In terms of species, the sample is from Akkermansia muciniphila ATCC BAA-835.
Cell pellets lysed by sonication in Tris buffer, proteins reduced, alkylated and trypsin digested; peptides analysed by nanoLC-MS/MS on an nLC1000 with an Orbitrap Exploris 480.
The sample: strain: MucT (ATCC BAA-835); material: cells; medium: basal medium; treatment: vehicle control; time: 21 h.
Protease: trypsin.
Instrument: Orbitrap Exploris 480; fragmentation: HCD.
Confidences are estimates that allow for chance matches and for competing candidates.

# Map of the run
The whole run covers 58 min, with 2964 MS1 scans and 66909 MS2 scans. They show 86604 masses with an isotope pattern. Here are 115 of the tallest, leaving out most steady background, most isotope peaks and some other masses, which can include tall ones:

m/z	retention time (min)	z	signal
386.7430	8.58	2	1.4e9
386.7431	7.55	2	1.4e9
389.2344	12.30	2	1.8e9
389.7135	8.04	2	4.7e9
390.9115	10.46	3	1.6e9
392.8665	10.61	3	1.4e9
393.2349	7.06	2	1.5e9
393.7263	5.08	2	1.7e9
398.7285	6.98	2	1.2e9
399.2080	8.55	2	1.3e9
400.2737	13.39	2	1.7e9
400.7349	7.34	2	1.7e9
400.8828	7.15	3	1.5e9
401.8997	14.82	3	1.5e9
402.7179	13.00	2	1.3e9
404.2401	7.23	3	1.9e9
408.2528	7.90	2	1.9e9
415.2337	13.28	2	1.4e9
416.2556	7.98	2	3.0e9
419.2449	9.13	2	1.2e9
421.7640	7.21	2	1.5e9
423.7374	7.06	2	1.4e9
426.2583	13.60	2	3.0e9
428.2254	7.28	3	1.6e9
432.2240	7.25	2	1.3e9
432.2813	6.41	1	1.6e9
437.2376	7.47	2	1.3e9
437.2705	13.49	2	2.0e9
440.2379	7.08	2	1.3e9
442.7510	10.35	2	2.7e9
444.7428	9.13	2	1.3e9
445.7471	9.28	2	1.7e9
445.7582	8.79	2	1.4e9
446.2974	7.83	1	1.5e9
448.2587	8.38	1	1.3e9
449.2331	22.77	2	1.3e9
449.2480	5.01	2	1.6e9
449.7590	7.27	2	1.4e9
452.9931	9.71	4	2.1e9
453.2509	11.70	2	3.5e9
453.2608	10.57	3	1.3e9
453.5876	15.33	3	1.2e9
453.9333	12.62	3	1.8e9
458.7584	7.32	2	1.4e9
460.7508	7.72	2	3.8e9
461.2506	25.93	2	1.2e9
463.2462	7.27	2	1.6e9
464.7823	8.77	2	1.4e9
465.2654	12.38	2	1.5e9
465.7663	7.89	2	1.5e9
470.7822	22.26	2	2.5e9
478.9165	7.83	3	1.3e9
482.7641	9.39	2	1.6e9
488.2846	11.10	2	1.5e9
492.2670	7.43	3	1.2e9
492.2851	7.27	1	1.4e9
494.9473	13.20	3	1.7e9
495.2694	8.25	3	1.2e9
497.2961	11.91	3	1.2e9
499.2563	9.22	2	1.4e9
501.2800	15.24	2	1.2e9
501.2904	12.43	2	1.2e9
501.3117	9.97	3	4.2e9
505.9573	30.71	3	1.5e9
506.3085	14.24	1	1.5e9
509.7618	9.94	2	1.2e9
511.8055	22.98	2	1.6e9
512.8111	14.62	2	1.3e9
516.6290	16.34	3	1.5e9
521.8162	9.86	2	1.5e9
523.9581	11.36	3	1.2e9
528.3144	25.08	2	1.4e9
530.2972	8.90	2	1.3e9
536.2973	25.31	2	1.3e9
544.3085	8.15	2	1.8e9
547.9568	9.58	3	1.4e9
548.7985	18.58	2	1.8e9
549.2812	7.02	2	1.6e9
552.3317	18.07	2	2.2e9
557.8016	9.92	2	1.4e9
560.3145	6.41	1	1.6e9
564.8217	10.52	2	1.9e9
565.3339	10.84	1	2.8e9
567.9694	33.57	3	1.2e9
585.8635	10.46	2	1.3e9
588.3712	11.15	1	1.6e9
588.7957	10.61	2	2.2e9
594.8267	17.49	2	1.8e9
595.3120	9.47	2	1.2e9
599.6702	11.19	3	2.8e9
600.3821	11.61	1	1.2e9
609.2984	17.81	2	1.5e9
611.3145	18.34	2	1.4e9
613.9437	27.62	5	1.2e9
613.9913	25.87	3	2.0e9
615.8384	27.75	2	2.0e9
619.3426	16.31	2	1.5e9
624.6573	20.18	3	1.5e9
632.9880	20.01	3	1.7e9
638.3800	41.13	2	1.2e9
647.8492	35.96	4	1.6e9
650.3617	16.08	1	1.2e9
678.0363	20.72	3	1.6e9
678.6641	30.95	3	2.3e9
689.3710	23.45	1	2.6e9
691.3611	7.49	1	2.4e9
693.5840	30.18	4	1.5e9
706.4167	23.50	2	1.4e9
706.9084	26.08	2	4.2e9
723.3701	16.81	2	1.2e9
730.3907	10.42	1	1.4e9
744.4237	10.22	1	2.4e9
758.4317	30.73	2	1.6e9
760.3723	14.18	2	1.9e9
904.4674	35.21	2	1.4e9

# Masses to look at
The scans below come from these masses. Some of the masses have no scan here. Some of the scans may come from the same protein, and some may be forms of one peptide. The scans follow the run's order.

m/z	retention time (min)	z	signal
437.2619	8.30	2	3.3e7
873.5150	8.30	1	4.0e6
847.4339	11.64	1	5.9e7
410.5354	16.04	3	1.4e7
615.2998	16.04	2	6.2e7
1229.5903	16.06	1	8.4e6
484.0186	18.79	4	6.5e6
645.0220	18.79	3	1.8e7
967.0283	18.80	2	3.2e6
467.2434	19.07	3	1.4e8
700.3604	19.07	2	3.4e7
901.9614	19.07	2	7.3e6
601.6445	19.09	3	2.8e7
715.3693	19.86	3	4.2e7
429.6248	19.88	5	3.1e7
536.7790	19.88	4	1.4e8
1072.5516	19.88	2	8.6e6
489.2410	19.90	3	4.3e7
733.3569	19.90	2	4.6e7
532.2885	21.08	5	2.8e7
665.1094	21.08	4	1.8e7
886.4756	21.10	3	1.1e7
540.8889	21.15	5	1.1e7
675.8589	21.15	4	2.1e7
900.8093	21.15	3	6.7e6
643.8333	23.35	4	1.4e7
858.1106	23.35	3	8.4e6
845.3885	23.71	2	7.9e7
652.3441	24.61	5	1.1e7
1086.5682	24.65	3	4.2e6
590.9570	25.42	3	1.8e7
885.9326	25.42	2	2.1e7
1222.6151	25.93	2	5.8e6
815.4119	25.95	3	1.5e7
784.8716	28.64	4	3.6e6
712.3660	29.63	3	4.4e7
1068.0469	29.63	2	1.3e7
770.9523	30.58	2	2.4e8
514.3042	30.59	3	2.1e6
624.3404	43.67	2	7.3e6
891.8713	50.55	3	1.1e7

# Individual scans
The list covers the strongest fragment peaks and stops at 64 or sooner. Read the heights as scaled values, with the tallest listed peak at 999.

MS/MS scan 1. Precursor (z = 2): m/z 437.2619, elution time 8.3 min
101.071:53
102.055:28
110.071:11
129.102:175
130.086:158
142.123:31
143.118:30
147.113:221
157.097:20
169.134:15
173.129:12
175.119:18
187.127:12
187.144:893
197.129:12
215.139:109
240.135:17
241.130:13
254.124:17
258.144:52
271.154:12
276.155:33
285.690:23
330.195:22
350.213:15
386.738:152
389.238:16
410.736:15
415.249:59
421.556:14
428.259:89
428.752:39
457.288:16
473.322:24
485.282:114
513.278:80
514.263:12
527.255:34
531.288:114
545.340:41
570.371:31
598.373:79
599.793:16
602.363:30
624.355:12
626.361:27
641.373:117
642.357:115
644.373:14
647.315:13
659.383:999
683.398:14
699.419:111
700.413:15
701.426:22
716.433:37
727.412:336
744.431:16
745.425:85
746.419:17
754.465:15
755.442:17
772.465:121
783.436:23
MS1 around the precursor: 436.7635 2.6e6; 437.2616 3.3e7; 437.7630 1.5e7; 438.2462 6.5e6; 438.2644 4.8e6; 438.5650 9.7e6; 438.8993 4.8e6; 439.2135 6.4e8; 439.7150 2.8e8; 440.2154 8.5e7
Ion assignments: immonium E = 102.06, y1-18 = 129.10, y1-17 = 130.09, y1 = 147.11, a2 = 187.14, b2-18 = 197.13, b2 = 215.14, y2-18 = 258.14, y2 = 276.16, y5(2+) = 330.20, y6(2+) = 386.74, y3 = 389.24, p-18(2+) = 428.26, p-17(2+) = 428.75, a4 = 457.29, b4 = 485.28, NRLE internal = 513.28, y4 = 545.34, y5-18 = 641.37, y5-17 = 642.36, y5 = 659.38, a6 = 699.42, b6 = 727.41, y6-17 = 755.44, y6 = 772.47
Candidates:
- TINRLEK [very high]
From: Glycoside hydrolase family 31 (Amuc_1008, B2UQU9)

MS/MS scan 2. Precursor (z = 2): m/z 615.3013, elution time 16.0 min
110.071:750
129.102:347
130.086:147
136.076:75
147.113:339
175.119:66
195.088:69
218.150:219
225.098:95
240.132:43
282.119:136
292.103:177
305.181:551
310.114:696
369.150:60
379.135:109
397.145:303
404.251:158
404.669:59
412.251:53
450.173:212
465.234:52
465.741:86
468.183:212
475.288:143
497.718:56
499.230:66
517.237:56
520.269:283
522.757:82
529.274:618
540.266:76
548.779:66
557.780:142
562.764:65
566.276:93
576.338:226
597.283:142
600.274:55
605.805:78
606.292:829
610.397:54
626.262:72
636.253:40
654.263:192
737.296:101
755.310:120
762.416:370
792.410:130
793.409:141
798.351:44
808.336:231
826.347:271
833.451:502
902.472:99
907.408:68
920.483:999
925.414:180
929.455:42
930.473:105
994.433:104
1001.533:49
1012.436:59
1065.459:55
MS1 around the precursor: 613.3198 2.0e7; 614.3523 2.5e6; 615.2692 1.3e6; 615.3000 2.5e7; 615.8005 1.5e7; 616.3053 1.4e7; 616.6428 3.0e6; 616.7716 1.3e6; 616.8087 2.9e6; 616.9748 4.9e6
Ion assignments: immonium H = 110.07, y1-18 = 129.10, y1-17 = 130.09, y1 = 147.11, GH internal = 195.09, y2 = 218.15, HS internal = 225.10, a3 = 282.12, b3-18 = 292.10, y3 = 305.18, b3 = 310.11, b7-18(2+) = 369.15, b4-18 = 379.14, b4 = 397.15, y4 = 404.25, b8-18(2+) = 404.67, b5-18 = 450.17, b5 = 468.18, y5 = 475.29, b10-18(2+) = 497.72, y10-18(2+) = 520.27, y10(2+) = 529.27, y11-18(2+) = 548.78, y11(2+) = 557.78, y6 = 576.34, p-18(2+) = 606.29, b6-18 = 636.25, b6 = 654.26, b7-18 = 737.30, b7 = 755.31, y7 = 762.42, a8 = 798.35, b8-18 = 808.34, b8 = 826.35, y8 = 833.45, y9-18 = 902.47, b9-18 = 907.41, y9 = 920.48, b9 = 925.41, b10-18 = 994.43
Candidates:
- DGHSAWTAVSAK [very high]
From: Glycoside hydrolase family 31 (Amuc_1008, B2UQU9)

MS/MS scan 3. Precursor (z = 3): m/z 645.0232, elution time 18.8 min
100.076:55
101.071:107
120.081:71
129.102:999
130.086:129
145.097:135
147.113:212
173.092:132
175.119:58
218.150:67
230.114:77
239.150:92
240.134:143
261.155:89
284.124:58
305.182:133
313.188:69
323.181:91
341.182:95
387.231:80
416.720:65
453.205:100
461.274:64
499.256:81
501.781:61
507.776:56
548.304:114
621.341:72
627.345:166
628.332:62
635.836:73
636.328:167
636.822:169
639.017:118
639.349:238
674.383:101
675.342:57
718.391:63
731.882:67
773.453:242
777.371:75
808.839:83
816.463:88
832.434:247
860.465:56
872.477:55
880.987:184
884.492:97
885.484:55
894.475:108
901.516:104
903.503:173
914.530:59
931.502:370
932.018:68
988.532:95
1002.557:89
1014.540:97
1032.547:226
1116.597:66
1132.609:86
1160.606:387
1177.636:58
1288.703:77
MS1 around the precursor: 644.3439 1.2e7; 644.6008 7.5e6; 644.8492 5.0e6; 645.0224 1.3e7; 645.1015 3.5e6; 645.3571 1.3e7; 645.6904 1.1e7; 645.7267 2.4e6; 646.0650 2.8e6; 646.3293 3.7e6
Ion assignments: immonium Q = 101.07, immonium F = 120.08, y1-18 = 129.10, y1-17 = 130.09, a2 = 145.10, y1 = 147.11, b2 = 173.09, y2 = 218.15, TQ internal = 230.11, b3-18 = 284.12, y3 = 305.18, KPS internal = 313.19, y7(2+) = 323.18, PSGV internal = 341.18, y8(2+) = 387.23, b7(2+) = 416.72, y5 = 461.27, y10(2+) = 501.78, b9-18(2+) = 507.78, y6 = 548.30, y17(3+) = 621.34, y7-18 = 627.35, y7-17 = 628.33, p-18(3+) = 639.02, p-17(3+) = 639.35, b6 = 718.39, y8 = 773.45, y15(2+) = 816.46, b7 = 832.43, y16-17(2+) = 872.48, y16(2+) = 880.99, y9-17 = 884.49, y9 = 901.52, a8 = 903.50, b8 = 931.50, y10 = 1002.56, b9-18 = 1014.54, b9 = 1032.55, a10 = 1132.61, b10 = 1160.61, b11 = 1288.70
Candidates:
- ATEFRINVTQKPSGVSAK [very high]
From: Glycoside hydrolase family 31 (Amuc_1008, B2UQU9)

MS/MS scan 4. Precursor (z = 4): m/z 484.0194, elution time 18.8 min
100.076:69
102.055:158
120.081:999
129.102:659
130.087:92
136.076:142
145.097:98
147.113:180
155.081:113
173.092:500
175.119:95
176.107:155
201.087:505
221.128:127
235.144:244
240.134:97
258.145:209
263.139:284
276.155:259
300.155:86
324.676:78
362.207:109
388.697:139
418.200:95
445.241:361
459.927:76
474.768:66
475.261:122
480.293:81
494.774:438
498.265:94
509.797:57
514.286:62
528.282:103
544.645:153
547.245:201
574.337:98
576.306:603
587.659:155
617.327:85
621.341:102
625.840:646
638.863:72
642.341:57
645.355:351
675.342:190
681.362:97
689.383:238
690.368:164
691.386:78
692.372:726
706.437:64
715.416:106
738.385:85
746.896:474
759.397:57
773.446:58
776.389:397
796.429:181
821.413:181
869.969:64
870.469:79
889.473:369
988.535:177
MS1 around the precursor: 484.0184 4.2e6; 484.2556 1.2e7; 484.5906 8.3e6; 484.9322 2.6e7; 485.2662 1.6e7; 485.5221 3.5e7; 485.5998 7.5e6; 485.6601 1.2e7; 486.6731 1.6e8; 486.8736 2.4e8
Same neutral mass as scan 3, at another charge and at about the same time. The peaks in common include that scan's b2, y1, y8 and y17(3+).
Ion assignments: immonium E = 102.06, immonium F = 120.08, y1-18 = 129.10, y1-17 = 130.09, a2 = 145.10, y1 = 147.11, b2-18 = 155.08, b2 = 173.09, VSA-18 internal = 240.13, VSA internal = 258.15, y15(3+) = 544.65, y16(3+) = 587.66, y17(3+) = 621.34, y7 = 645.36, y8 = 773.45
Candidates:
- ATEFRINVTQKPSGVSAK [high]
From: Glycoside hydrolase family 31 (Amuc_1008, B2UQU9)
Probably mixed in: AEVYVLTKEEGGR [z=3] - y1 = 175.12, b2 = 201.09, b3 = 300.16, y5 = 547.25, y6 = 675.34, y7 = 776.39, y8 = 889.47, y9 = 988.54

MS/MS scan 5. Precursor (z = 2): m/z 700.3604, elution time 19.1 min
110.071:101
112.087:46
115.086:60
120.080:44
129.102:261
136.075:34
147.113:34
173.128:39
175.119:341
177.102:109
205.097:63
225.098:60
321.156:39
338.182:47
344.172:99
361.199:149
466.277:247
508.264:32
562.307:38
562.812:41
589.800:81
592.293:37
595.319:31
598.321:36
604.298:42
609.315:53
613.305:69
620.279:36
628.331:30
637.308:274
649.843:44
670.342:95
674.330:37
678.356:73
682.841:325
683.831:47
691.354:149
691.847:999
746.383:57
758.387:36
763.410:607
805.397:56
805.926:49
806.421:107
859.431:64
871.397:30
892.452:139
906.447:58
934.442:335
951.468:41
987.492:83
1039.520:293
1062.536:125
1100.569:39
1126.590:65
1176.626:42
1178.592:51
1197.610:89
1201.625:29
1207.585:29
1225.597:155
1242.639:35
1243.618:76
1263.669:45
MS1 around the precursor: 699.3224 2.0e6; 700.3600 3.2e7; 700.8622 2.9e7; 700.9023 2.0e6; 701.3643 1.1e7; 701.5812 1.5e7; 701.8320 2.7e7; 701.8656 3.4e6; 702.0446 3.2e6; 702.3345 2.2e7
Ion assignments: immonium R-17 = 112.09, immonium F = 120.08, immonium Y = 136.08, y1 = 175.12, a2 = 177.10, b2 = 205.10, y2-17 = 321.16, y2 = 338.18, b3-17 = 344.17, b3 = 361.20, y3 = 466.28, b4 = 508.26, y9-17(2+) = 589.80, y4 = 595.32, b10-18(2+) = 604.30, a5 = 609.32, b10(2+) = 613.31, b5-17 = 620.28, b5 = 637.31, p-18(2+) = 691.35, p-17(2+) = 691.85, y6-17 = 746.38, y6 = 763.41, b7 = 805.40, y7 = 892.45, a8 = 906.45, b8 = 934.44, y8 = 1039.52, b9 = 1062.54, y9-17 = 1178.59, a10 = 1197.61, b10-18 = 1207.59, b10 = 1225.60
Candidates:
- GFRFEPAEKYR [very high]
From: Glycoside hydrolase family 31 (Amuc_1008, B2UQU9)

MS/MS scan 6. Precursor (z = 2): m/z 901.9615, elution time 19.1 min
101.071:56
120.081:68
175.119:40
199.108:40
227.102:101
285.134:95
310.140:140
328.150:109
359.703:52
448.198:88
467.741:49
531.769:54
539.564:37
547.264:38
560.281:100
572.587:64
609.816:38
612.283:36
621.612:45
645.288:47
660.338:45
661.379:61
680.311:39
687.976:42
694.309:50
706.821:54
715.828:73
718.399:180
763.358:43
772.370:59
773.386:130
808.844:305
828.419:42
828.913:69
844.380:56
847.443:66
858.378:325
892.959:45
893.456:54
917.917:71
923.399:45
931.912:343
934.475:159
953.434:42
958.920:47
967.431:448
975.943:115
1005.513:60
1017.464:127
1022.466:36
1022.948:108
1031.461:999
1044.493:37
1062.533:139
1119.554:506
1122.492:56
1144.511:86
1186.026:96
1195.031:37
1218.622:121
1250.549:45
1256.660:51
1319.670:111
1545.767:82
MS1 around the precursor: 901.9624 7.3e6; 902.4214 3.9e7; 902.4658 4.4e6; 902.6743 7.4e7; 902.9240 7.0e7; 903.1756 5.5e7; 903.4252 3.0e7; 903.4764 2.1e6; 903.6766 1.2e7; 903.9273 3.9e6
Ion assignments: immonium F = 120.08, b2 = 285.13, b3 = 448.20, b4 = 547.26, b13-18(2+) = 706.82, b13(2+) = 715.83, b14-18(2+) = 763.36, b14(2+) = 772.37, y15(2+) = 828.42, b15(2+) = 828.91, p-18(2+) = 892.96, p-17(2+) = 893.46, b8 = 1044.49, y12 = 1256.66
Candidates:
- FHYVPREDGGNGTLLK [high]
From: Glycoside hydrolase family 31 (Amuc_1008, B2UQU9)
Probably mixed in: NAEQQERHEQHGGDVFAQPETVGGASEGPFNKR [z=4] - y1 = 175.12, y5 = 661.38, y6 = 718.40, y7 = 847.44, y8 = 934.48, y9 = 1005.51, y10 = 1062.53, y11 = 1119.55, b9 = 1122.49, y12 = 1218.62, b10 = 1250.55, y13 = 1319.67, y15 = 1545.77

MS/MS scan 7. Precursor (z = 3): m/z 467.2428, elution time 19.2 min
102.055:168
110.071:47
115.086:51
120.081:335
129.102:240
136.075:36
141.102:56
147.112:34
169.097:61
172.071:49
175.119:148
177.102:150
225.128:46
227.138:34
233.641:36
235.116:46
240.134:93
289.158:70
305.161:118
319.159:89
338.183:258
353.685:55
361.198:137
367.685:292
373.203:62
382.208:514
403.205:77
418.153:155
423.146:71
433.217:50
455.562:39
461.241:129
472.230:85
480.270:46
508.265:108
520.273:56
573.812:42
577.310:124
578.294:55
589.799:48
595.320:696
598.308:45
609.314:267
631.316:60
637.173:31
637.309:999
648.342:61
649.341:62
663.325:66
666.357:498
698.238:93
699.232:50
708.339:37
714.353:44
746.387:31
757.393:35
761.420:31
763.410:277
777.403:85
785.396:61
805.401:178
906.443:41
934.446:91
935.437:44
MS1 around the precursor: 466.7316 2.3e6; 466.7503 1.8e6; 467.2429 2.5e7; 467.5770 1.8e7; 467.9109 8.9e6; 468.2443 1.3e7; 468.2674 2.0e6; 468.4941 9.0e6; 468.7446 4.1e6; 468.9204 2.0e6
The same neutral mass as scan 5, in a different charge state and at about the same time. Recurring here: scan 5's b4, b5, b7, b8, y1, y2, y4 and y6.
Ion assignments: immonium E = 102.06, immonium F = 120.08, immonium Y = 136.08, PA-28 internal = 141.10, PA internal = 169.10, y1 = 175.12, a2 = 177.10, y3-17(2+) = 225.13, y3(2+) = 233.64, y4-18(2+) = 289.16, b5(2+) = 319.16, y2 = 338.18, b3 = 361.20, b6(2+) = 367.69, y6-18(2+) = 373.20, y6(2+) = 382.21, b7(2+) = 403.21, RFE internal = 433.22, p-18(3+) = 461.24, a4 = 480.27, b4 = 508.27, y4-18 = 577.31, y4-17 = 578.29, y9-17(2+) = 589.80, y4 = 595.32, a5 = 609.31, b5 = 637.31, y5-18 = 648.34, y5 = 666.36, y6-17 = 746.39, y6 = 763.41, a7 = 777.40, b7 = 805.40, a8 = 906.44, b8 = 934.45
Candidates:
- GFRFEPAEKYR [very high]
From: Glycoside hydrolase family 31 (Amuc_1008, B2UQU9)

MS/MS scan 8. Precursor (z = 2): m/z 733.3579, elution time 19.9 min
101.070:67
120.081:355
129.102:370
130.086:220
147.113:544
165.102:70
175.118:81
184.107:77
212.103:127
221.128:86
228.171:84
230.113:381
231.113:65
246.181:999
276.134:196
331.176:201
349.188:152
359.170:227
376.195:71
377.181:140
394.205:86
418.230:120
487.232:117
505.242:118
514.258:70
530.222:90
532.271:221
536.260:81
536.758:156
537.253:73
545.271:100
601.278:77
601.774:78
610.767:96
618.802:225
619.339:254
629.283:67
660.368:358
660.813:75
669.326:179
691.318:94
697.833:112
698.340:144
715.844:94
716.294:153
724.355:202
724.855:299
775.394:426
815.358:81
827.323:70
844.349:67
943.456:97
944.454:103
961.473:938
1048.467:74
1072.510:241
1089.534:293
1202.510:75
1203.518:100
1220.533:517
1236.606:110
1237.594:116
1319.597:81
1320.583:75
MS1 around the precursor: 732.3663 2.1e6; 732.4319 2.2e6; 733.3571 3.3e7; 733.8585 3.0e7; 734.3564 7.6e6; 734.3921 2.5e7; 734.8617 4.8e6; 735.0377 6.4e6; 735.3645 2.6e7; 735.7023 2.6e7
Ion assignments: a2 = 101.07, immonium F = 120.08, y1-18 = 129.10, y1-17 = 130.09, y1 = 147.11, b3-18 = 212.10, y2-18 = 228.17, b3 = 230.11, y2 = 246.18, FQ internal = 276.13, a4 = 349.19, b4-18 = 359.17, b4 = 377.18, y4 = 418.23, b5-18 = 487.23, b5 = 505.24, y5-18 = 514.26, y5 = 532.27, y9-18(2+) = 536.26, y9-17(2+) = 536.76, y9(2+) = 545.27, b11-18(2+) = 601.77, b11(2+) = 610.77, y10(2+) = 618.80, y6 = 660.37, y11-17(2+) = 660.81, y11(2+) = 669.33, b6 = 691.32, y12(2+) = 697.83, y12(2+) M+1 = 698.34, p-18(2+) = 724.36, p-17(2+) = 724.86, y7 = 775.39, y8-18 = 943.46, y8-17 = 944.45, y8 = 961.47, b9 = 1048.47, y9-17 = 1072.51, y9 = 1089.53, b11-18 = 1202.51, b11-17 = 1203.52, b11 = 1220.53, y10 = 1236.61, b12 = 1319.60
Candidates:
- AGTFQWDKNGDVK [very high]
From: Glycoside hydrolase family 31 (Amuc_1008, B2UQU9)

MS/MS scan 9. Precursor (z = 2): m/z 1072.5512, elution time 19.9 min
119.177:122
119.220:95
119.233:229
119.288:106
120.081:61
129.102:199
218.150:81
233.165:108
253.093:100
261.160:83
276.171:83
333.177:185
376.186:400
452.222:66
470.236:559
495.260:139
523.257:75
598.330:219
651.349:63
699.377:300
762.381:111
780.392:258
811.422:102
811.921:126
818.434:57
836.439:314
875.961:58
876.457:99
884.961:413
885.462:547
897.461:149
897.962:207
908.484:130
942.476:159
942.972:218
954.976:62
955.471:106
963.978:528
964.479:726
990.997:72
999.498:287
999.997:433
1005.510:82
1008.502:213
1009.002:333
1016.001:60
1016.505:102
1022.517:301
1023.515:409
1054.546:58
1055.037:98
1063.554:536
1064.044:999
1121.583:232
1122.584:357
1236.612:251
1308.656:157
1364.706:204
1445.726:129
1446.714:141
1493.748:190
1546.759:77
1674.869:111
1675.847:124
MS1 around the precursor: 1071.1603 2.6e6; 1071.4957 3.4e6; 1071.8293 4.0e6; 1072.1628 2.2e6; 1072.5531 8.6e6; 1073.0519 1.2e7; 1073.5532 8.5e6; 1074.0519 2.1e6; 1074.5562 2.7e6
Ion assignments: immonium F = 120.08, y1-18 = 129.10, y2 = 218.15, a2 = 233.17, HD internal = 253.09, b2 = 261.16, FK internal = 276.17, y3 = 333.18, b3 = 376.19, y4-18 = 452.22, y4 = 470.24, a4 = 495.26, b4 = 523.26, y5 = 598.33, b5 = 651.35, y6 = 699.38, b6-18 = 762.38, b6 = 780.39, y13(2+) = 811.42, y13(2+) M+1 = 811.92, y7-18 = 818.43, y7 = 836.44, y14-18(2+) = 875.96, y14-18(2+) M+1 = 876.46, y14(2+) = 884.96, y14(2+) M+1 = 885.46, b14-18(2+) = 897.46, b14-18(2+) M+1 = 897.96, b7 = 908.48, y15(2+) = 942.48, y15(2+) M+1 = 942.97, b15-18(2+) = 954.98, b15-17(2+) = 955.47, b15(2+) = 963.98, b15(2+) M+1 = 964.48, b16(2+) = 999.50, b16(2+) M+1 = 1000.00, b8-18 = 1005.51, y16(2+) = 1016.00, y16(2+) M+1 = 1016.51, y8 = 1022.52, b8 = 1023.52, p-17(2+) = 1064.04, y9 = 1121.58, b9 = 1122.58, y10 = 1236.61, b10 = 1308.66, y11 = 1364.71, b11 = 1445.73, y12 = 1493.75, b12 = 1546.76, b13 = 1674.87
Candidates:
- LFDFKEKDVWHTKHDAK [very high]
From: Glycoside hydrolase family 31 (Amuc_1008, B2UQU9)

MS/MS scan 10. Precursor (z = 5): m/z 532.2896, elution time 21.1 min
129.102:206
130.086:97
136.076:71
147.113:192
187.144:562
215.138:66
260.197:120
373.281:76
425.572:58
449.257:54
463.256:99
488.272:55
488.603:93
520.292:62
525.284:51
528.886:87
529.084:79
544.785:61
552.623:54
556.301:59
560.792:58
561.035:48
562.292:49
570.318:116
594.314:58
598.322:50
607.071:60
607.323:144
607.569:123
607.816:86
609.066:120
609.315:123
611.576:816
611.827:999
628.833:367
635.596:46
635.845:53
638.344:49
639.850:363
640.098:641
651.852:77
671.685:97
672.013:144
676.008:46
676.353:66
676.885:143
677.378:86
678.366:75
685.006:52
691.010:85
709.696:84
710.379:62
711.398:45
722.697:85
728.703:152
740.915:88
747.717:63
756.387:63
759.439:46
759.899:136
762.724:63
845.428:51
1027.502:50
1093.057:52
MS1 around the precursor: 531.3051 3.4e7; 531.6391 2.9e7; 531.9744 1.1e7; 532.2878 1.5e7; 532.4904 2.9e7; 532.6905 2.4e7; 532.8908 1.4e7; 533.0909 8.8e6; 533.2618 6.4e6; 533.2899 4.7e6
Ion assignments: y1-18 = 129.10, y1-17 = 130.09, immonium Y = 136.08, y1 = 147.11, y3(2+) = 187.14, b2 = 215.14, y2 = 260.20, y3 = 373.28, p-17(5+) = 528.89, p-17(5+) M+1 = 529.08, y15(3+) = 552.62, b9(2+) = 570.32, y12(2+) = 628.83, b10(2+) = 651.85, b17(3+) = 671.69, y13(2+) = 678.37, b18(3+) = 709.70, b6-17 = 710.38, b19(3+) = 728.70, y8 = 759.44, y14(2+) = 759.90
Candidates:
- TINRLEKFHYVPREDGGNGTLLK [very high]
From: Glycoside hydrolase family 31 (Amuc_1008, B2UQU9)

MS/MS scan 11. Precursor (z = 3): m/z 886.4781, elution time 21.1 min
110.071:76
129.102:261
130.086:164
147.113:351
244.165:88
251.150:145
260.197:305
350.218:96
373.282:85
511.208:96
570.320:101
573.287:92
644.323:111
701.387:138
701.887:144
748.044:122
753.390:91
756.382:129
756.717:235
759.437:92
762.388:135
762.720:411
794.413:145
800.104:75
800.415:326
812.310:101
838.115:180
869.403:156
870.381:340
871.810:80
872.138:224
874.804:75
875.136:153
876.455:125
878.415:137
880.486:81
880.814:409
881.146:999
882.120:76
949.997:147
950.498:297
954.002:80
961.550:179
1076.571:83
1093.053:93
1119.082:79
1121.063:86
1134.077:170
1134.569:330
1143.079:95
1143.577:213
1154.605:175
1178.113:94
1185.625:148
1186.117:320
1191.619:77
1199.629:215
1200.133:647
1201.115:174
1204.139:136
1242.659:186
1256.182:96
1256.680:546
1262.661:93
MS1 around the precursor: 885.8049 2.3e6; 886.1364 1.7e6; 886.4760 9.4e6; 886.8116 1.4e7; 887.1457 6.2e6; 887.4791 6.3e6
The same neutral mass as scan 10, at another charge and at about the same time. Recurring here: scan 10's b9(2+), y1, y2, y3 and y8.
Ion assignments: immonium H = 110.07, y1-18 = 129.10, y1-17 = 130.09, y1 = 147.11, y2 = 260.20, y3 = 373.28, b9(2+) = 570.32, b11(2+) = 701.39, b11(2+) M+1 = 701.89, y8 = 759.44, p-18(3+) = 880.49, p-17(3+) = 880.81, p-17(3+) M+1 = 881.15, b15(2+) = 950.00, b15(2+) M+1 = 950.50, b20-18(2+) = 1134.08, b20-17(2+) = 1134.57, b20(2+) = 1143.08, b20(2+) M+1 = 1143.58, b21(2+) = 1199.63
Candidates:
- TINRLEKFHYVPREDGGNGTLLK [high]
From: Glycoside hydrolase family 31 (Amuc_1008, B2UQU9)

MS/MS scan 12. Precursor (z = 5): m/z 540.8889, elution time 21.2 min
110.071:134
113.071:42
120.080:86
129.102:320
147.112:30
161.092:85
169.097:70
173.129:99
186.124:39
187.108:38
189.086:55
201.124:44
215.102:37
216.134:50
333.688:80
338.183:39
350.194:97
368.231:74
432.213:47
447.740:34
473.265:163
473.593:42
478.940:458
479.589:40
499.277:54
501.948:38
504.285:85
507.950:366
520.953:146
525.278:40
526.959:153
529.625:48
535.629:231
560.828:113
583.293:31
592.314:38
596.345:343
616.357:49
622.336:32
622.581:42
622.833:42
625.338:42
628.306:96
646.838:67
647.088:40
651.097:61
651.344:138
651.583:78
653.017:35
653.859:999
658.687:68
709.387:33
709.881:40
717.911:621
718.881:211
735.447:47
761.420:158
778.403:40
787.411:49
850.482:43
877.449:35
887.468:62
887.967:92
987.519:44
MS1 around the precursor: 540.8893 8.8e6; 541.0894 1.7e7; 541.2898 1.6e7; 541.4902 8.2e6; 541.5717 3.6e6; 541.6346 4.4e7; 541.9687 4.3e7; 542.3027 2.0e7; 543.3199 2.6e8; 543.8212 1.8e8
Ion assignments: immonium H = 110.07, immonium F = 120.08, y1-18 = 129.10, y1 = 147.11, a2 = 187.11, b2 = 215.10, y6(2+) = 368.23, y13(3+) = 479.59, y8(2+) = 499.28, y14(3+) = 525.28, b6 = 628.31, y18(3+) = 658.69, y13-18(2+) = 709.88, y13(2+) = 718.88, y6 = 735.45, y14-18(2+) = 778.40, y14(2+) = 787.41, y7 = 850.48, y16(2+) = 887.47, y16(2+) M+1 = 887.97, y18(2+) = 987.52
Candidates:
- VDGKNNVTVTVHPAVGDFDGFQKKK [high]
From: Glycoside hydrolase family 31 (Amuc_1008, B2UQU9)

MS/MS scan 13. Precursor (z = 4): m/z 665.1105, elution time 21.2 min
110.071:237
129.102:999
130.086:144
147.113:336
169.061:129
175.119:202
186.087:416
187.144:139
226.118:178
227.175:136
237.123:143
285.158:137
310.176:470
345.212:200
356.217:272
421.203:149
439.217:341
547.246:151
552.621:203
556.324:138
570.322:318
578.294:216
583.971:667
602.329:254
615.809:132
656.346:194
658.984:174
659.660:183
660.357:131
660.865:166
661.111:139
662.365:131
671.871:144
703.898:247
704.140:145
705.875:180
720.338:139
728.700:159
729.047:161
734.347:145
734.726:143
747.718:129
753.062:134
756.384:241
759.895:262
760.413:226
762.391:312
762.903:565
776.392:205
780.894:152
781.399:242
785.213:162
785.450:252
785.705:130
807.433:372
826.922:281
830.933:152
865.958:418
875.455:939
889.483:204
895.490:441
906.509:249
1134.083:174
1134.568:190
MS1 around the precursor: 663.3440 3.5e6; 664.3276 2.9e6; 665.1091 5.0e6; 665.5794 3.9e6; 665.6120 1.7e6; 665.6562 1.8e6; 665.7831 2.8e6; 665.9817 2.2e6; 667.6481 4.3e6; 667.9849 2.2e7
Same neutral mass as scan 10, at another charge and at about the same time. Shared peaks include that scan's b9(2+), b19(3+), y1, y3(2+), y14(2+) and y15(3+).
Ion assignments: immonium H = 110.07, y1-18 = 129.10, y1-17 = 130.09, y1 = 147.11, y3(2+) = 187.14, y15(3+) = 552.62, b9(2+) = 570.32, b19(3+) = 728.70, y14(2+) = 759.90, b20(3+) = 762.39, b20-18(2+) = 1134.08, b20-17(2+) = 1134.57
Candidates:
- TINRLEKFHYVPREDGGNGTLLK [low]
From: Glycoside hydrolase family 31 (Amuc_1008, B2UQU9), if the peptide is right

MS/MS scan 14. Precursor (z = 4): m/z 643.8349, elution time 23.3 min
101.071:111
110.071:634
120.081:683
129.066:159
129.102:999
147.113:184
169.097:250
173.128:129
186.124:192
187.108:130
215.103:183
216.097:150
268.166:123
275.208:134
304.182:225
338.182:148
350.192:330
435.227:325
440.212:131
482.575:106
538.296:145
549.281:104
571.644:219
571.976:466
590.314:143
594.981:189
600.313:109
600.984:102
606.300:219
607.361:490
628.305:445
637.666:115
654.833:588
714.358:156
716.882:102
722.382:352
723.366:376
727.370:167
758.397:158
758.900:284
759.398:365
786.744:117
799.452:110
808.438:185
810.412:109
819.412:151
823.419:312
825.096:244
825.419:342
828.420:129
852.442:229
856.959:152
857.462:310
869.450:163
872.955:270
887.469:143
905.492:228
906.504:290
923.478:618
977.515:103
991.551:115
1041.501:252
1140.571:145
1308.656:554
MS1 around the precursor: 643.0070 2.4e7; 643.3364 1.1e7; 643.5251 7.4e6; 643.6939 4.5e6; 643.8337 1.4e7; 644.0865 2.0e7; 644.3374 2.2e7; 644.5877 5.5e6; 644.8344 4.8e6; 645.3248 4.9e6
Compared with scan 12, the neutral mass is about 128.10 Da lighter. Recurring here: scan 12's b2, b6 and y1. Moved by the same mass, divided by the ion's charge: that scan's y6 to 607.36 (y5 here), y6(2+) to 304.18 (y5(2+) here), y7 to 722.38 (y6 here), y8(2+) to 435.23 (y7(2+) here), y13(2+) to 654.83 (y12(2+) here).
Ion assignments: immonium Q = 101.07, immonium H = 110.07, immonium F = 120.08, y1-18 = 129.10, y1 = 147.11, PA internal = 169.10, GK internal = 186.12, a2 = 187.11, b2 = 215.10, PAV internal = 268.17, y2 = 275.21, y5(2+) = 304.18, TVH internal = 338.18, y7(2+) = 435.23, PAVGD internal = 440.21, y13(3+) = 482.58, y15(3+) = 549.28, y22(4+) = 590.31, a6 = 600.31, y11(2+) = 606.30, y5 = 607.36, b6 = 628.31, y12(2+) = 654.83, y13-18(2+) = 714.36, b14(2+) = 716.88, y6 = 722.38, y13(2+) = 723.37, b7 = 727.37, y22(3+) = 786.74, b8-18 = 810.41, y15(2+) = 823.42, b8 = 828.42, b17(2+) = 852.44, y7 = 869.45, y16(2+) = 872.96, y17(2+) = 923.48, y9 = 1041.50, y10 = 1140.57, y12 = 1308.66
Candidates:
- VDGKNNVTVTVHPAVGDFDGFQKK [very high]
From: Glycoside hydrolase family 31 (Amuc_1008, B2UQU9)

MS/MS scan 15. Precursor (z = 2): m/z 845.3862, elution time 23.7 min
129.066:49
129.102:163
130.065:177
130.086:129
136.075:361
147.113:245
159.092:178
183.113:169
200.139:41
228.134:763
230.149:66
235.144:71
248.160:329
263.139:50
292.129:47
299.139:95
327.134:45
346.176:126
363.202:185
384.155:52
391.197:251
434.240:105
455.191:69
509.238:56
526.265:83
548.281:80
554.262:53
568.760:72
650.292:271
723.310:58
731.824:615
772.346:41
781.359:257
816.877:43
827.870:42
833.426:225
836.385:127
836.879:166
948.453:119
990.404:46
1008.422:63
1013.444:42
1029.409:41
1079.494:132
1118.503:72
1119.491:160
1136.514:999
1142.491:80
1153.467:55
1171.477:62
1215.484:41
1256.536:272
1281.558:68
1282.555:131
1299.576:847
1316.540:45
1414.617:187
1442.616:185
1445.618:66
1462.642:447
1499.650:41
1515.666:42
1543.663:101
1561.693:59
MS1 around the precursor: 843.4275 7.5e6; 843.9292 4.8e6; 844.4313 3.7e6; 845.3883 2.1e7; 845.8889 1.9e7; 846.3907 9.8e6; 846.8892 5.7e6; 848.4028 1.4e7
Ion assignments: b2 = 129.07, y1-18 = 129.10, y1-17 = 130.09, immonium Y = 136.08, y1 = 147.11, immonium W = 159.09, a3 = 200.14, b3 = 228.13, y2-18 = 230.15, VY-28 internal = 235.14, y2 = 248.16, VY internal = 263.14, YY-28 internal = 299.14, YY internal = 327.13, a4 = 363.20, YYG internal = 384.16, b4 = 391.20, y3 = 434.24, a5 = 526.27, y4 = 548.28, b5 = 554.26, y9(2+) = 568.76, y10(2+) = 650.29, y11-17(2+) = 723.31, y11(2+) = 731.82, y12(2+) = 781.36, y13(2+) = 816.88, y6 = 833.43, p-18(2+) = 836.39, p-17(2+) = 836.88, y7 = 948.45, b9 = 1013.44, y8 = 1079.49, y9-18 = 1118.50, y9-17 = 1119.49, y9 = 1136.51, b10 = 1142.49, b11 = 1256.54, y10-18 = 1281.56, y10-17 = 1282.56, y10 = 1299.58, a12 = 1414.62, b12 = 1442.62, y11-17 = 1445.62, y11 = 1462.64, a13 = 1515.67, b13 = 1543.66
Candidates:
- GAVYYGMDRENWTK [very high]
From: Glycoside hydrolase family 31 (Amuc_1008, B2UQU9)

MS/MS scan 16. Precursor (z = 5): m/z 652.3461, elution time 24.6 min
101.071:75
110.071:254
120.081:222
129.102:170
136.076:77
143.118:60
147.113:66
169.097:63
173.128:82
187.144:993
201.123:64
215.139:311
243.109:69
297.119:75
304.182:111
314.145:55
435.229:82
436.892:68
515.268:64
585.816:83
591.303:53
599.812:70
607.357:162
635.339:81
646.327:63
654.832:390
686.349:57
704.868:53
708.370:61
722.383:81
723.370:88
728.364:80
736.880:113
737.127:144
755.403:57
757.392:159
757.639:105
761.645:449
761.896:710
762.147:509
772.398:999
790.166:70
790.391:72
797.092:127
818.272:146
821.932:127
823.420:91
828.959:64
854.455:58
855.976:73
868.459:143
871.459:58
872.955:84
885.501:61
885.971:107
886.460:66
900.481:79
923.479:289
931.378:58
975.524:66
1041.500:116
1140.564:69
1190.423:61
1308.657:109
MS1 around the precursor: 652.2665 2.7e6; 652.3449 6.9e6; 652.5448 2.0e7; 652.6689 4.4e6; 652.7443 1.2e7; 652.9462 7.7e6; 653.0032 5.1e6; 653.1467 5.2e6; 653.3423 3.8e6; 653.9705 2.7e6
Relative to scan 14, the neutral mass is about 685.38 Da heavier. Shared peaks include that scan's y7(2+), y9, y10, y12, y12(2+), y15(2+), y16(2+) and y17(2+). Shifted by that mass: that scan's b2 to 900.48 (b8 here).
Ion assignments: immonium Q = 101.07, immonium H = 110.07, immonium F = 120.08, y1-18 = 129.10, y1 = 147.11, PA internal = 169.10, VT-28 internal = 173.13, a2 = 187.14, VT internal = 201.12, b2 = 215.14, y5(2+) = 304.18, y7(2+) = 435.23, y12(3+) = 436.89, y5 = 607.36, y12(2+) = 654.83, y6 = 722.38, b23(3+) = 797.09, y15(2+) = 823.42, y16(2+) = 872.96, b8 = 900.48, y17(2+) = 923.48, b18(2+) = 975.52, y9 = 1041.50, y10 = 1140.56, y12 = 1308.66
Candidates:
- TLVESRVDGKNNVTVTVHPAVGDFDGFQKK [high]
From: Glycoside hydrolase family 31 (Amuc_1008, B2UQU9)

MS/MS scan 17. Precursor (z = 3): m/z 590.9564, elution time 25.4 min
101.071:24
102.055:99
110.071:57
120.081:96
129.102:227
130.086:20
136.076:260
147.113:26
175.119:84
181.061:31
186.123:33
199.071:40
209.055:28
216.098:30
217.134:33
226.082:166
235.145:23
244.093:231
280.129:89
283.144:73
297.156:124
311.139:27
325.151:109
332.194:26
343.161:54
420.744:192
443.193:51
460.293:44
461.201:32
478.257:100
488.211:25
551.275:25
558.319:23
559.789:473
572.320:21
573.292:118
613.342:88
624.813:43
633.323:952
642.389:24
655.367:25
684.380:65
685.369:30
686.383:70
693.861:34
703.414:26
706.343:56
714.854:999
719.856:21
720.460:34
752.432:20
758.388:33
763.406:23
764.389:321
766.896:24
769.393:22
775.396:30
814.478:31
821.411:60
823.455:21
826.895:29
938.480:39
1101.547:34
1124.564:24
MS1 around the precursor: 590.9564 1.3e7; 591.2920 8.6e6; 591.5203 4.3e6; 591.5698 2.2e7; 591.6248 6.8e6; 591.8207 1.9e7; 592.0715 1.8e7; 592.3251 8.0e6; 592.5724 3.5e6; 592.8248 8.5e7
Ion assignments: a1 = 102.06, immonium F = 120.08, immonium Y = 136.08, y1 = 175.12, a2 = 216.10, b2-18 = 226.08, b2 = 244.09, YF-28 internal = 283.14, YF internal = 311.14, b3-18 = 325.15, b3 = 343.16, y7(2+) = 420.74, y8(2+) = 478.26, b4-18 = 488.21, y9-17(2+) = 551.28, y9(2+) = 559.79, y5 = 613.34, y10-17(2+) = 624.81, y10(2+) = 633.32, y6 = 684.38, y11-17(2+) = 706.34, y11(2+) = 714.85, y12(2+) = 764.39, y13(2+) = 821.41, y7-17 = 823.46, y8-17 = 938.48, y9-17 = 1101.55
Candidates:
- ENVYFYDRAPNLNR [very high]
From: Glycoside hydrolase family 31 (Amuc_1008, B2UQU9)

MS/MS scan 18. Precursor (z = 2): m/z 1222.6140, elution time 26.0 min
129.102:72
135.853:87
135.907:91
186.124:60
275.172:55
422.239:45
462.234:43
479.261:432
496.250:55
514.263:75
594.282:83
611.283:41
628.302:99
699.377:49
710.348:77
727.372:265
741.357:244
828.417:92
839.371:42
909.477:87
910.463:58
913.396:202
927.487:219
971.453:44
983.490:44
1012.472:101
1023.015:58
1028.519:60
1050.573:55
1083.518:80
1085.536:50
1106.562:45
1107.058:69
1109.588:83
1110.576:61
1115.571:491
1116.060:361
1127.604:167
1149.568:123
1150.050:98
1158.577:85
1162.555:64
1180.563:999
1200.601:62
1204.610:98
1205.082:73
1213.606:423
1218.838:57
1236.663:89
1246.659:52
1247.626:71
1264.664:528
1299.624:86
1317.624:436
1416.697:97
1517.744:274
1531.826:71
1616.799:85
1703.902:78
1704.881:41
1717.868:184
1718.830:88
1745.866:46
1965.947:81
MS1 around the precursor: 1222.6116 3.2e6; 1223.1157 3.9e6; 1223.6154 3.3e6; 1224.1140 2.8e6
Against scan 14, the neutral mass is about 128.10 Da lighter. Shared peaks include scan 14's b6, b7 and b8. Shifted by that mass: that scan's y5 to 479.26 (y4 here), y6 to 594.28 (y5 here), y7 to 741.36 (y6 here), y9 to 913.40 (y8 here), y10 to 1012.47 (y9 here).
Ion assignments: y1-18 = 129.10, GK internal = 186.12, y2 = 275.17, y3 = 422.24, y4-17 = 462.23, y4 = 479.26, b5-18 = 496.25, b5 = 514.26, y5 = 594.28, b6-17 = 611.28, b6 = 628.30, a7 = 699.38, b7-17 = 710.35, b7 = 727.37, y6 = 741.36, b8 = 828.42, y7-17 = 839.37, b9-18 = 909.48, b9-17 = 910.46, y8 = 913.40, b9 = 927.49, b19(2+) = 983.49, y9 = 1012.47, y19(2+) = 1023.02, b10 = 1028.52, y10 = 1083.52, b21(2+) = 1085.54, y21-18(2+) = 1106.56, y21-17(2+) = 1107.06, b11-18 = 1109.59, b11-17 = 1110.58, y21(2+) = 1115.57, b11 = 1127.60, b22(2+) = 1149.57, y11-18 = 1162.56, y11 = 1180.56, p-18(2+) = 1213.61, a12 = 1236.66, b12-18 = 1246.66, b12-17 = 1247.63, b12 = 1264.66, y12-18 = 1299.62, y12 = 1317.62, y13 = 1416.70, y14 = 1517.74, b15 = 1531.83, y15 = 1616.80, b17 = 1703.90, y16 = 1717.87, b19 = 1965.95
Candidates:
- VDGKNNVTVTVHPAVGDFDGFQK [very high]
From: Glycoside hydrolase family 31 (Amuc_1008, B2UQU9)

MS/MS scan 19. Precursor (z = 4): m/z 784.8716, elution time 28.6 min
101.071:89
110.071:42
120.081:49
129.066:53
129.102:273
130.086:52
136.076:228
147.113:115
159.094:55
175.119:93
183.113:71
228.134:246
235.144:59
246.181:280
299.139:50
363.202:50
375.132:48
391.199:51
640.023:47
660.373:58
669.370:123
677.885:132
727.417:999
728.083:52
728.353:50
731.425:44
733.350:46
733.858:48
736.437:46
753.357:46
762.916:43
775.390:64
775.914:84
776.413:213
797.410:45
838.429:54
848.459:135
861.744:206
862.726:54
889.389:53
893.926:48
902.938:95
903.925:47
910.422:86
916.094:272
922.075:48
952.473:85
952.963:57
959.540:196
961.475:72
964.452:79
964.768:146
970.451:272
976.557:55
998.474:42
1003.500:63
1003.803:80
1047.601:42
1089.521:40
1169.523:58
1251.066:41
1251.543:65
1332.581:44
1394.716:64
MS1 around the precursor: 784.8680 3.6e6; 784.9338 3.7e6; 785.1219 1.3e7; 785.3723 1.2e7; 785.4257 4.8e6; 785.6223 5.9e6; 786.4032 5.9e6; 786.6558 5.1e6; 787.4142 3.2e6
Relative to scan 15, this peptide measures about 1446.70 Da heavier. Shared peaks include scan 15's b2, b3, b4 and y1.
Ion assignments: a2 = 101.07, immonium F = 120.08, b2 = 129.07, y1-18 = 129.10, y1-17 = 130.09, immonium Y = 136.08, y1 = 147.11, immonium W = 159.09, b3 = 228.13, y2 = 246.18, a4 = 363.20, b4 = 391.20, y6 = 660.37, y24(4+) = 728.08, y13(2+) = 733.35, y13(2+) M+1 = 733.86, y7 = 775.39, y14(2+) = 797.41, y22(3+) = 861.74, y23(3+) = 916.09, y8 = 961.48, y24(3+) = 970.45, y9 = 1089.52
Candidates:
- GAVYYGMDRENWTKAGTFQWDKNGDVK [high]
From: Glycoside hydrolase family 31 (Amuc_1008, B2UQU9)

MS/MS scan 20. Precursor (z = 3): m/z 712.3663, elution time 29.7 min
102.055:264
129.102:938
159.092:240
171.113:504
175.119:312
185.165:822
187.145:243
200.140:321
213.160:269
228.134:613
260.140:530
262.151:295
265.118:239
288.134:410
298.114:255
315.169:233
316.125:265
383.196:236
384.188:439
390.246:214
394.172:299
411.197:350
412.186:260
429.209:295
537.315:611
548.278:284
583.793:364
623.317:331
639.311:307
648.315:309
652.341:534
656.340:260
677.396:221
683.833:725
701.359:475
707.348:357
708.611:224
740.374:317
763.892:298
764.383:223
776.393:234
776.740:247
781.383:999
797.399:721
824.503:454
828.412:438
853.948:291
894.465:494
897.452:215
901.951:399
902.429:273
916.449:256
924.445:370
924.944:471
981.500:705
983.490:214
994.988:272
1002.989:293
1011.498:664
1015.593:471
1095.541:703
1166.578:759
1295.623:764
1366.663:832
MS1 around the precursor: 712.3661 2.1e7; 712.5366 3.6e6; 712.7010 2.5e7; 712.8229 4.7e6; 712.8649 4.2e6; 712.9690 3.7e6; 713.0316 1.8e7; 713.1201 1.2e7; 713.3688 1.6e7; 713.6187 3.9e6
Ion assignments: immonium E = 102.06, b2 = 171.11, y1 = 175.12, a3 = 200.14, b3 = 228.13, y2 = 262.15, NSI internal = 315.17, GGNS internal = 316.13, y3 = 390.25, b5-18 = 411.20, b5-17 = 412.19, b5 = 429.21, y4 = 537.32, y9(2+) = 548.28, y10(2+) = 583.79, b7-17 = 639.31, y11(2+) = 648.32, y5 = 652.34, b7 = 656.34, y12(2+) = 683.83, y13(2+) = 740.37, y6 = 781.38, y14(2+) = 797.40, y7 = 894.47, y16(2+) = 897.45, y8 = 981.50, y19-17(2+) = 1002.99, y19(2+) = 1011.50, y9 = 1095.54, y10 = 1166.58, y11 = 1295.62, y12 = 1366.66
Candidates:
- IGGNSINLAEANSLEDFKSR [very high]
From: Glycoside hydrolase family 31 (Amuc_1008, B2UQU9)

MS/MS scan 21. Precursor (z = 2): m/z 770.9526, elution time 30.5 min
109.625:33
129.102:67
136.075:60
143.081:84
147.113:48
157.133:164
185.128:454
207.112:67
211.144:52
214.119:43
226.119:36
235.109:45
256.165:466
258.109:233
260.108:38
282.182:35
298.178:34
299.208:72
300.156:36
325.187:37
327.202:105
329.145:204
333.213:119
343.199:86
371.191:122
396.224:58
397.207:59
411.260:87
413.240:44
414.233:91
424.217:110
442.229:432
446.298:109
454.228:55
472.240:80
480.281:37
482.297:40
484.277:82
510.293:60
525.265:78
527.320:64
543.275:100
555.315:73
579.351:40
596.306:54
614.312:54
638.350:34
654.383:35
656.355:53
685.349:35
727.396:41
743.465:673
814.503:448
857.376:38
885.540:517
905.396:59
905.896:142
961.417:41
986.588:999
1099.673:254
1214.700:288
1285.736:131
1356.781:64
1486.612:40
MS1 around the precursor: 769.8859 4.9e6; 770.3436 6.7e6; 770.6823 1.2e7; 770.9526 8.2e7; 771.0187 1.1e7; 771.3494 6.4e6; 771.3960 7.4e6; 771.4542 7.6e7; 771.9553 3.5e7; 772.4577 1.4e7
Ion assignments: y1-18 = 129.10, AA internal = 143.08, y1 = 147.11, a2 = 157.13, b2 = 185.13, AAA internal = 214.12, b3 = 256.17, AAD internal = 258.11, PTV internal = 298.18, a4 = 299.21, ADI internal = 300.16, b4 = 327.20, AAAD internal = 329.15, y3 = 333.21, AADI internal = 371.19, PTVL internal = 411.26, a5 = 414.23, b5-18 = 424.22, b5 = 442.23, y4 = 446.30, a6 = 527.32, b6 = 555.32, b7-18 = 638.35, b7 = 656.36, b8 = 727.40, y7 = 743.47, y8 = 814.50, y9 = 885.54, y10 = 986.59, y11 = 1099.67, y12 = 1214.70, y13 = 1285.74, y14 = 1356.78
Candidates:
- LAAADITAAPTVLSVK [very high]
From: Glycoside hydrolase family 31 (Amuc_1008, B2UQU9)

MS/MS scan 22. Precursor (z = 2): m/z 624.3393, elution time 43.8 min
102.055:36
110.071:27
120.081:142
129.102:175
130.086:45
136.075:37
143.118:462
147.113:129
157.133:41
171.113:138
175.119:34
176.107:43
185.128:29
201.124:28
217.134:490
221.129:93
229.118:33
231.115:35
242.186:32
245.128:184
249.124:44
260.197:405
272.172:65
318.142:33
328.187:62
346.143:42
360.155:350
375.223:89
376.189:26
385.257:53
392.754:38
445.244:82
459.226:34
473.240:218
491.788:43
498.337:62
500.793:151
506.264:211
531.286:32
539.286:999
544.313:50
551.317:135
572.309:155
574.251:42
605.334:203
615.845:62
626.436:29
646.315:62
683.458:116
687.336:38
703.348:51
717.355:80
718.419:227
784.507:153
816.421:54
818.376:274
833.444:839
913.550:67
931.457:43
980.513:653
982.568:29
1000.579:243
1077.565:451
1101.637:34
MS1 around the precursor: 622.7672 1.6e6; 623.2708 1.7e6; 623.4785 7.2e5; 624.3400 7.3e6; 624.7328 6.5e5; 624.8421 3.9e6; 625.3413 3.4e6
Ion assignments: immonium F = 120.08, y1-18 = 129.10, y1-17 = 130.09, a2 = 143.12, y1 = 147.11, b2 = 171.11, DL-28 internal = 201.12, PF-28 internal = 217.13, DL internal = 229.12, VM internal = 231.12, y2-18 = 242.19, PF internal = 245.13, y2 = 260.20, DLV internal = 328.19, VMD internal = 346.14, PFD internal = 360.16, y3 = 375.22, FDL internal = 376.19, VPFD internal = 459.23, PFDL internal = 473.24, y4 = 506.26, y9(2+) = 539.29, PFDLV internal = 572.31, y5 = 605.33, PFDLVM internal = 703.35, y6 = 718.42, y7-17 = 816.42, y7 = 833.44, y8 = 980.51, y9 = 1077.57
Candidates:
- AVPFDLVMDLK [very high]
From: Glycoside hydrolase family 31 (Amuc_1008, B2UQU9)

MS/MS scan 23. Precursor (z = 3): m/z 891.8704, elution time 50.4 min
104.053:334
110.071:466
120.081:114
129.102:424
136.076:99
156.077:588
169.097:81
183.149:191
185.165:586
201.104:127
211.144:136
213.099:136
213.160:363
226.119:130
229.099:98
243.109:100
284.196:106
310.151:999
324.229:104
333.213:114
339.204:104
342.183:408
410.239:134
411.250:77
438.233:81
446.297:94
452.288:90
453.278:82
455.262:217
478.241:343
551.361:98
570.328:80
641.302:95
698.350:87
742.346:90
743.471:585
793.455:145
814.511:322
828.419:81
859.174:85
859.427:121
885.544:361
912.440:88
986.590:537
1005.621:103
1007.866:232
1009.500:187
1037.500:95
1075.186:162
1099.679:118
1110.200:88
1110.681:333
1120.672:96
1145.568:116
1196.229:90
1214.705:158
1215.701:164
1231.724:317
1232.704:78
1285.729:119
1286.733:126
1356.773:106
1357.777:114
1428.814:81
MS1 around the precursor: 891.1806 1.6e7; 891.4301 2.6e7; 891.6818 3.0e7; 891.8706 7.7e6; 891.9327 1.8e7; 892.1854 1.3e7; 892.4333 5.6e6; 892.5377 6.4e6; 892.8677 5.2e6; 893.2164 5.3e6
Relative to scan 21, the neutral mass is about 1132.70 Da heavier. The peaks in common include that scan's y7, y8, y9, y10, y11, y12, y13 and y14.
Ion assignments: y1-18 = 129.10, a2 = 185.17, b2 = 213.16, AGN internal = 243.11, b3 = 284.20, y3 = 333.21, PQL internal = 339.20, b5-17 = 438.23, y4 = 446.30, PQLL internal = 452.29, b5 = 455.26, y7 = 743.47, b8 = 793.46, y8 = 814.51, y9 = 885.54, y10 = 986.59, b10 = 1005.62, y11 = 1099.68, y12 = 1214.71, y12 M+1 = 1215.70, y13 = 1285.73, y13 M+1 = 1286.73, y14 = 1356.77, y14 M+1 = 1357.78
Candidates:
- VIAGNPQLLVKLAAADITAAPTVLSVK [very high]
From: Glycoside hydrolase family 31 (Amuc_1008, B2UQU9)
Probably mixed in: MPILENMVAGDKMDPVSAAHDLLSHFTYPAPGH [z=4] - y1 = 156.08, y2 = 213.10, b2 = 229.10, y3 = 310.15, b3 = 342.18, y5 = 478.24, y6 = 641.30

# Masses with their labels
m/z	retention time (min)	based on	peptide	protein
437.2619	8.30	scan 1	TINRLEK	Glycoside hydrolase family 31 (B2UQU9)
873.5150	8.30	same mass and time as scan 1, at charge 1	TINRLEK	Glycoside hydrolase family 31 (B2UQU9)
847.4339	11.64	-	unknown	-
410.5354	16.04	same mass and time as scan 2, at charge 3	DGHSAWTAVSAK	Glycoside hydrolase family 31 (B2UQU9)
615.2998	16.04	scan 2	DGHSAWTAVSAK	Glycoside hydrolase family 31 (B2UQU9)
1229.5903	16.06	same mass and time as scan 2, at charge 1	DGHSAWTAVSAK	Glycoside hydrolase family 31 (B2UQU9)
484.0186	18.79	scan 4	ATEFRINVTQKPSGVSAK	Glycoside hydrolase family 31 (B2UQU9)
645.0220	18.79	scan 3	ATEFRINVTQKPSGVSAK	Glycoside hydrolase family 31 (B2UQU9)
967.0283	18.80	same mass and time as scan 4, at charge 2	ATEFRINVTQKPSGVSAK	Glycoside hydrolase family 31 (B2UQU9)
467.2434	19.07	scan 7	GFRFEPAEKYR	Glycoside hydrolase family 31 (B2UQU9)
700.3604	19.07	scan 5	GFRFEPAEKYR	Glycoside hydrolase family 31 (B2UQU9)
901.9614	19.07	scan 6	FHYVPREDGGNGTLLK	Glycoside hydrolase family 31 (B2UQU9)
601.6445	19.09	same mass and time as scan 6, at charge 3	FHYVPREDGGNGTLLK	Glycoside hydrolase family 31 (B2UQU9)
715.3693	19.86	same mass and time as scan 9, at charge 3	LFDFKEKDVWHTKHDAK	Glycoside hydrolase family 31 (B2UQU9)
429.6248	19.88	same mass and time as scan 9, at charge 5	LFDFKEKDVWHTKHDAK	Glycoside hydrolase family 31 (B2UQU9)
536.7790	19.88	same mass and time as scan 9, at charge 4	LFDFKEKDVWHTKHDAK	Glycoside hydrolase family 31 (B2UQU9)
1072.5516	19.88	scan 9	LFDFKEKDVWHTKHDAK	Glycoside hydrolase family 31 (B2UQU9)
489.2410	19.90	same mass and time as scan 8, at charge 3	AGTFQWDKNGDVK	Glycoside hydrolase family 31 (B2UQU9)
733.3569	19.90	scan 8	AGTFQWDKNGDVK	Glycoside hydrolase family 31 (B2UQU9)
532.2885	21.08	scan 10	TINRLEKFHYVPREDGGNGTLLK	Glycoside hydrolase family 31 (B2UQU9)
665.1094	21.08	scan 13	TINRLEKFHYVPREDGGNGTLLK (uncertain)	Glycoside hydrolase family 31 (B2UQU9), if the peptide is right
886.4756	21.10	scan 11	TINRLEKFHYVPREDGGNGTLLK	Glycoside hydrolase family 31 (B2UQU9)
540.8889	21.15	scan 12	VDGKNNVTVTVHPAVGDFDGFQKKK	Glycoside hydrolase family 31 (B2UQU9)
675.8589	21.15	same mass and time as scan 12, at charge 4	VDGKNNVTVTVHPAVGDFDGFQKKK	Glycoside hydrolase family 31 (B2UQU9)
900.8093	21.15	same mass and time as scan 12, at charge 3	VDGKNNVTVTVHPAVGDFDGFQKKK	Glycoside hydrolase family 31 (B2UQU9)
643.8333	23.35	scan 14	VDGKNNVTVTVHPAVGDFDGFQKK	Glycoside hydrolase family 31 (B2UQU9)
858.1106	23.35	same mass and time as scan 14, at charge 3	VDGKNNVTVTVHPAVGDFDGFQKK	Glycoside hydrolase family 31 (B2UQU9)
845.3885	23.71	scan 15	GAVYYGMDRENWTK	Glycoside hydrolase family 31 (B2UQU9)
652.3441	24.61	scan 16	TLVESRVDGKNNVTVTVHPAVGDFDGFQKK	Glycoside hydrolase family 31 (B2UQU9)
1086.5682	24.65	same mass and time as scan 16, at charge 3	TLVESRVDGKNNVTVTVHPAVGDFDGFQKK	Glycoside hydrolase family 31 (B2UQU9)
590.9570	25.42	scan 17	ENVYFYDRAPNLNR	Glycoside hydrolase family 31 (B2UQU9)
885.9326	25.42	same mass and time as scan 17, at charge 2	ENVYFYDRAPNLNR	Glycoside hydrolase family 31 (B2UQU9)
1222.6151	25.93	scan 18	VDGKNNVTVTVHPAVGDFDGFQK	Glycoside hydrolase family 31 (B2UQU9)
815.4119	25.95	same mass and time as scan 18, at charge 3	VDGKNNVTVTVHPAVGDFDGFQK	Glycoside hydrolase family 31 (B2UQU9)
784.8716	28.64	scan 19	GAVYYGMDRENWTKAGTFQWDKNGDVK	Glycoside hydrolase family 31 (B2UQU9)
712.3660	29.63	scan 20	IGGNSINLAEANSLEDFKSR	Glycoside hydrolase family 31 (B2UQU9)
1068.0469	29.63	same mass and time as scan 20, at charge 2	IGGNSINLAEANSLEDFKSR	Glycoside hydrolase family 31 (B2UQU9)
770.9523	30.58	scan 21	LAAADITAAPTVLSVK	Glycoside hydrolase family 31 (B2UQU9)
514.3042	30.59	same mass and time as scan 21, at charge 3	LAAADITAAPTVLSVK	Glycoside hydrolase family 31 (B2UQU9)
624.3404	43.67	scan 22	AVPFDLVMDLK	Glycoside hydrolase family 31 (B2UQU9)
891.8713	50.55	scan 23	VIAGNPQLLVKLAAADITAAPTVLSVK	Glycoside hydrolase family 31 (B2UQU9)

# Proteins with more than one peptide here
- Scans 1, 2, 3, 4, 5, 6, 7, 8, 9, 10, 11, 12, 14, 15, 16, 17, 18, 19, 20, 21, 22 and 23: 19 peptides of Glycoside hydrolase family 31 (Amuc_1008, B2UQU9). These scans cover residues 723-805, 817-854, 929-940 and 969-1046 of its 1311 residues. Scan 13 may belong here too.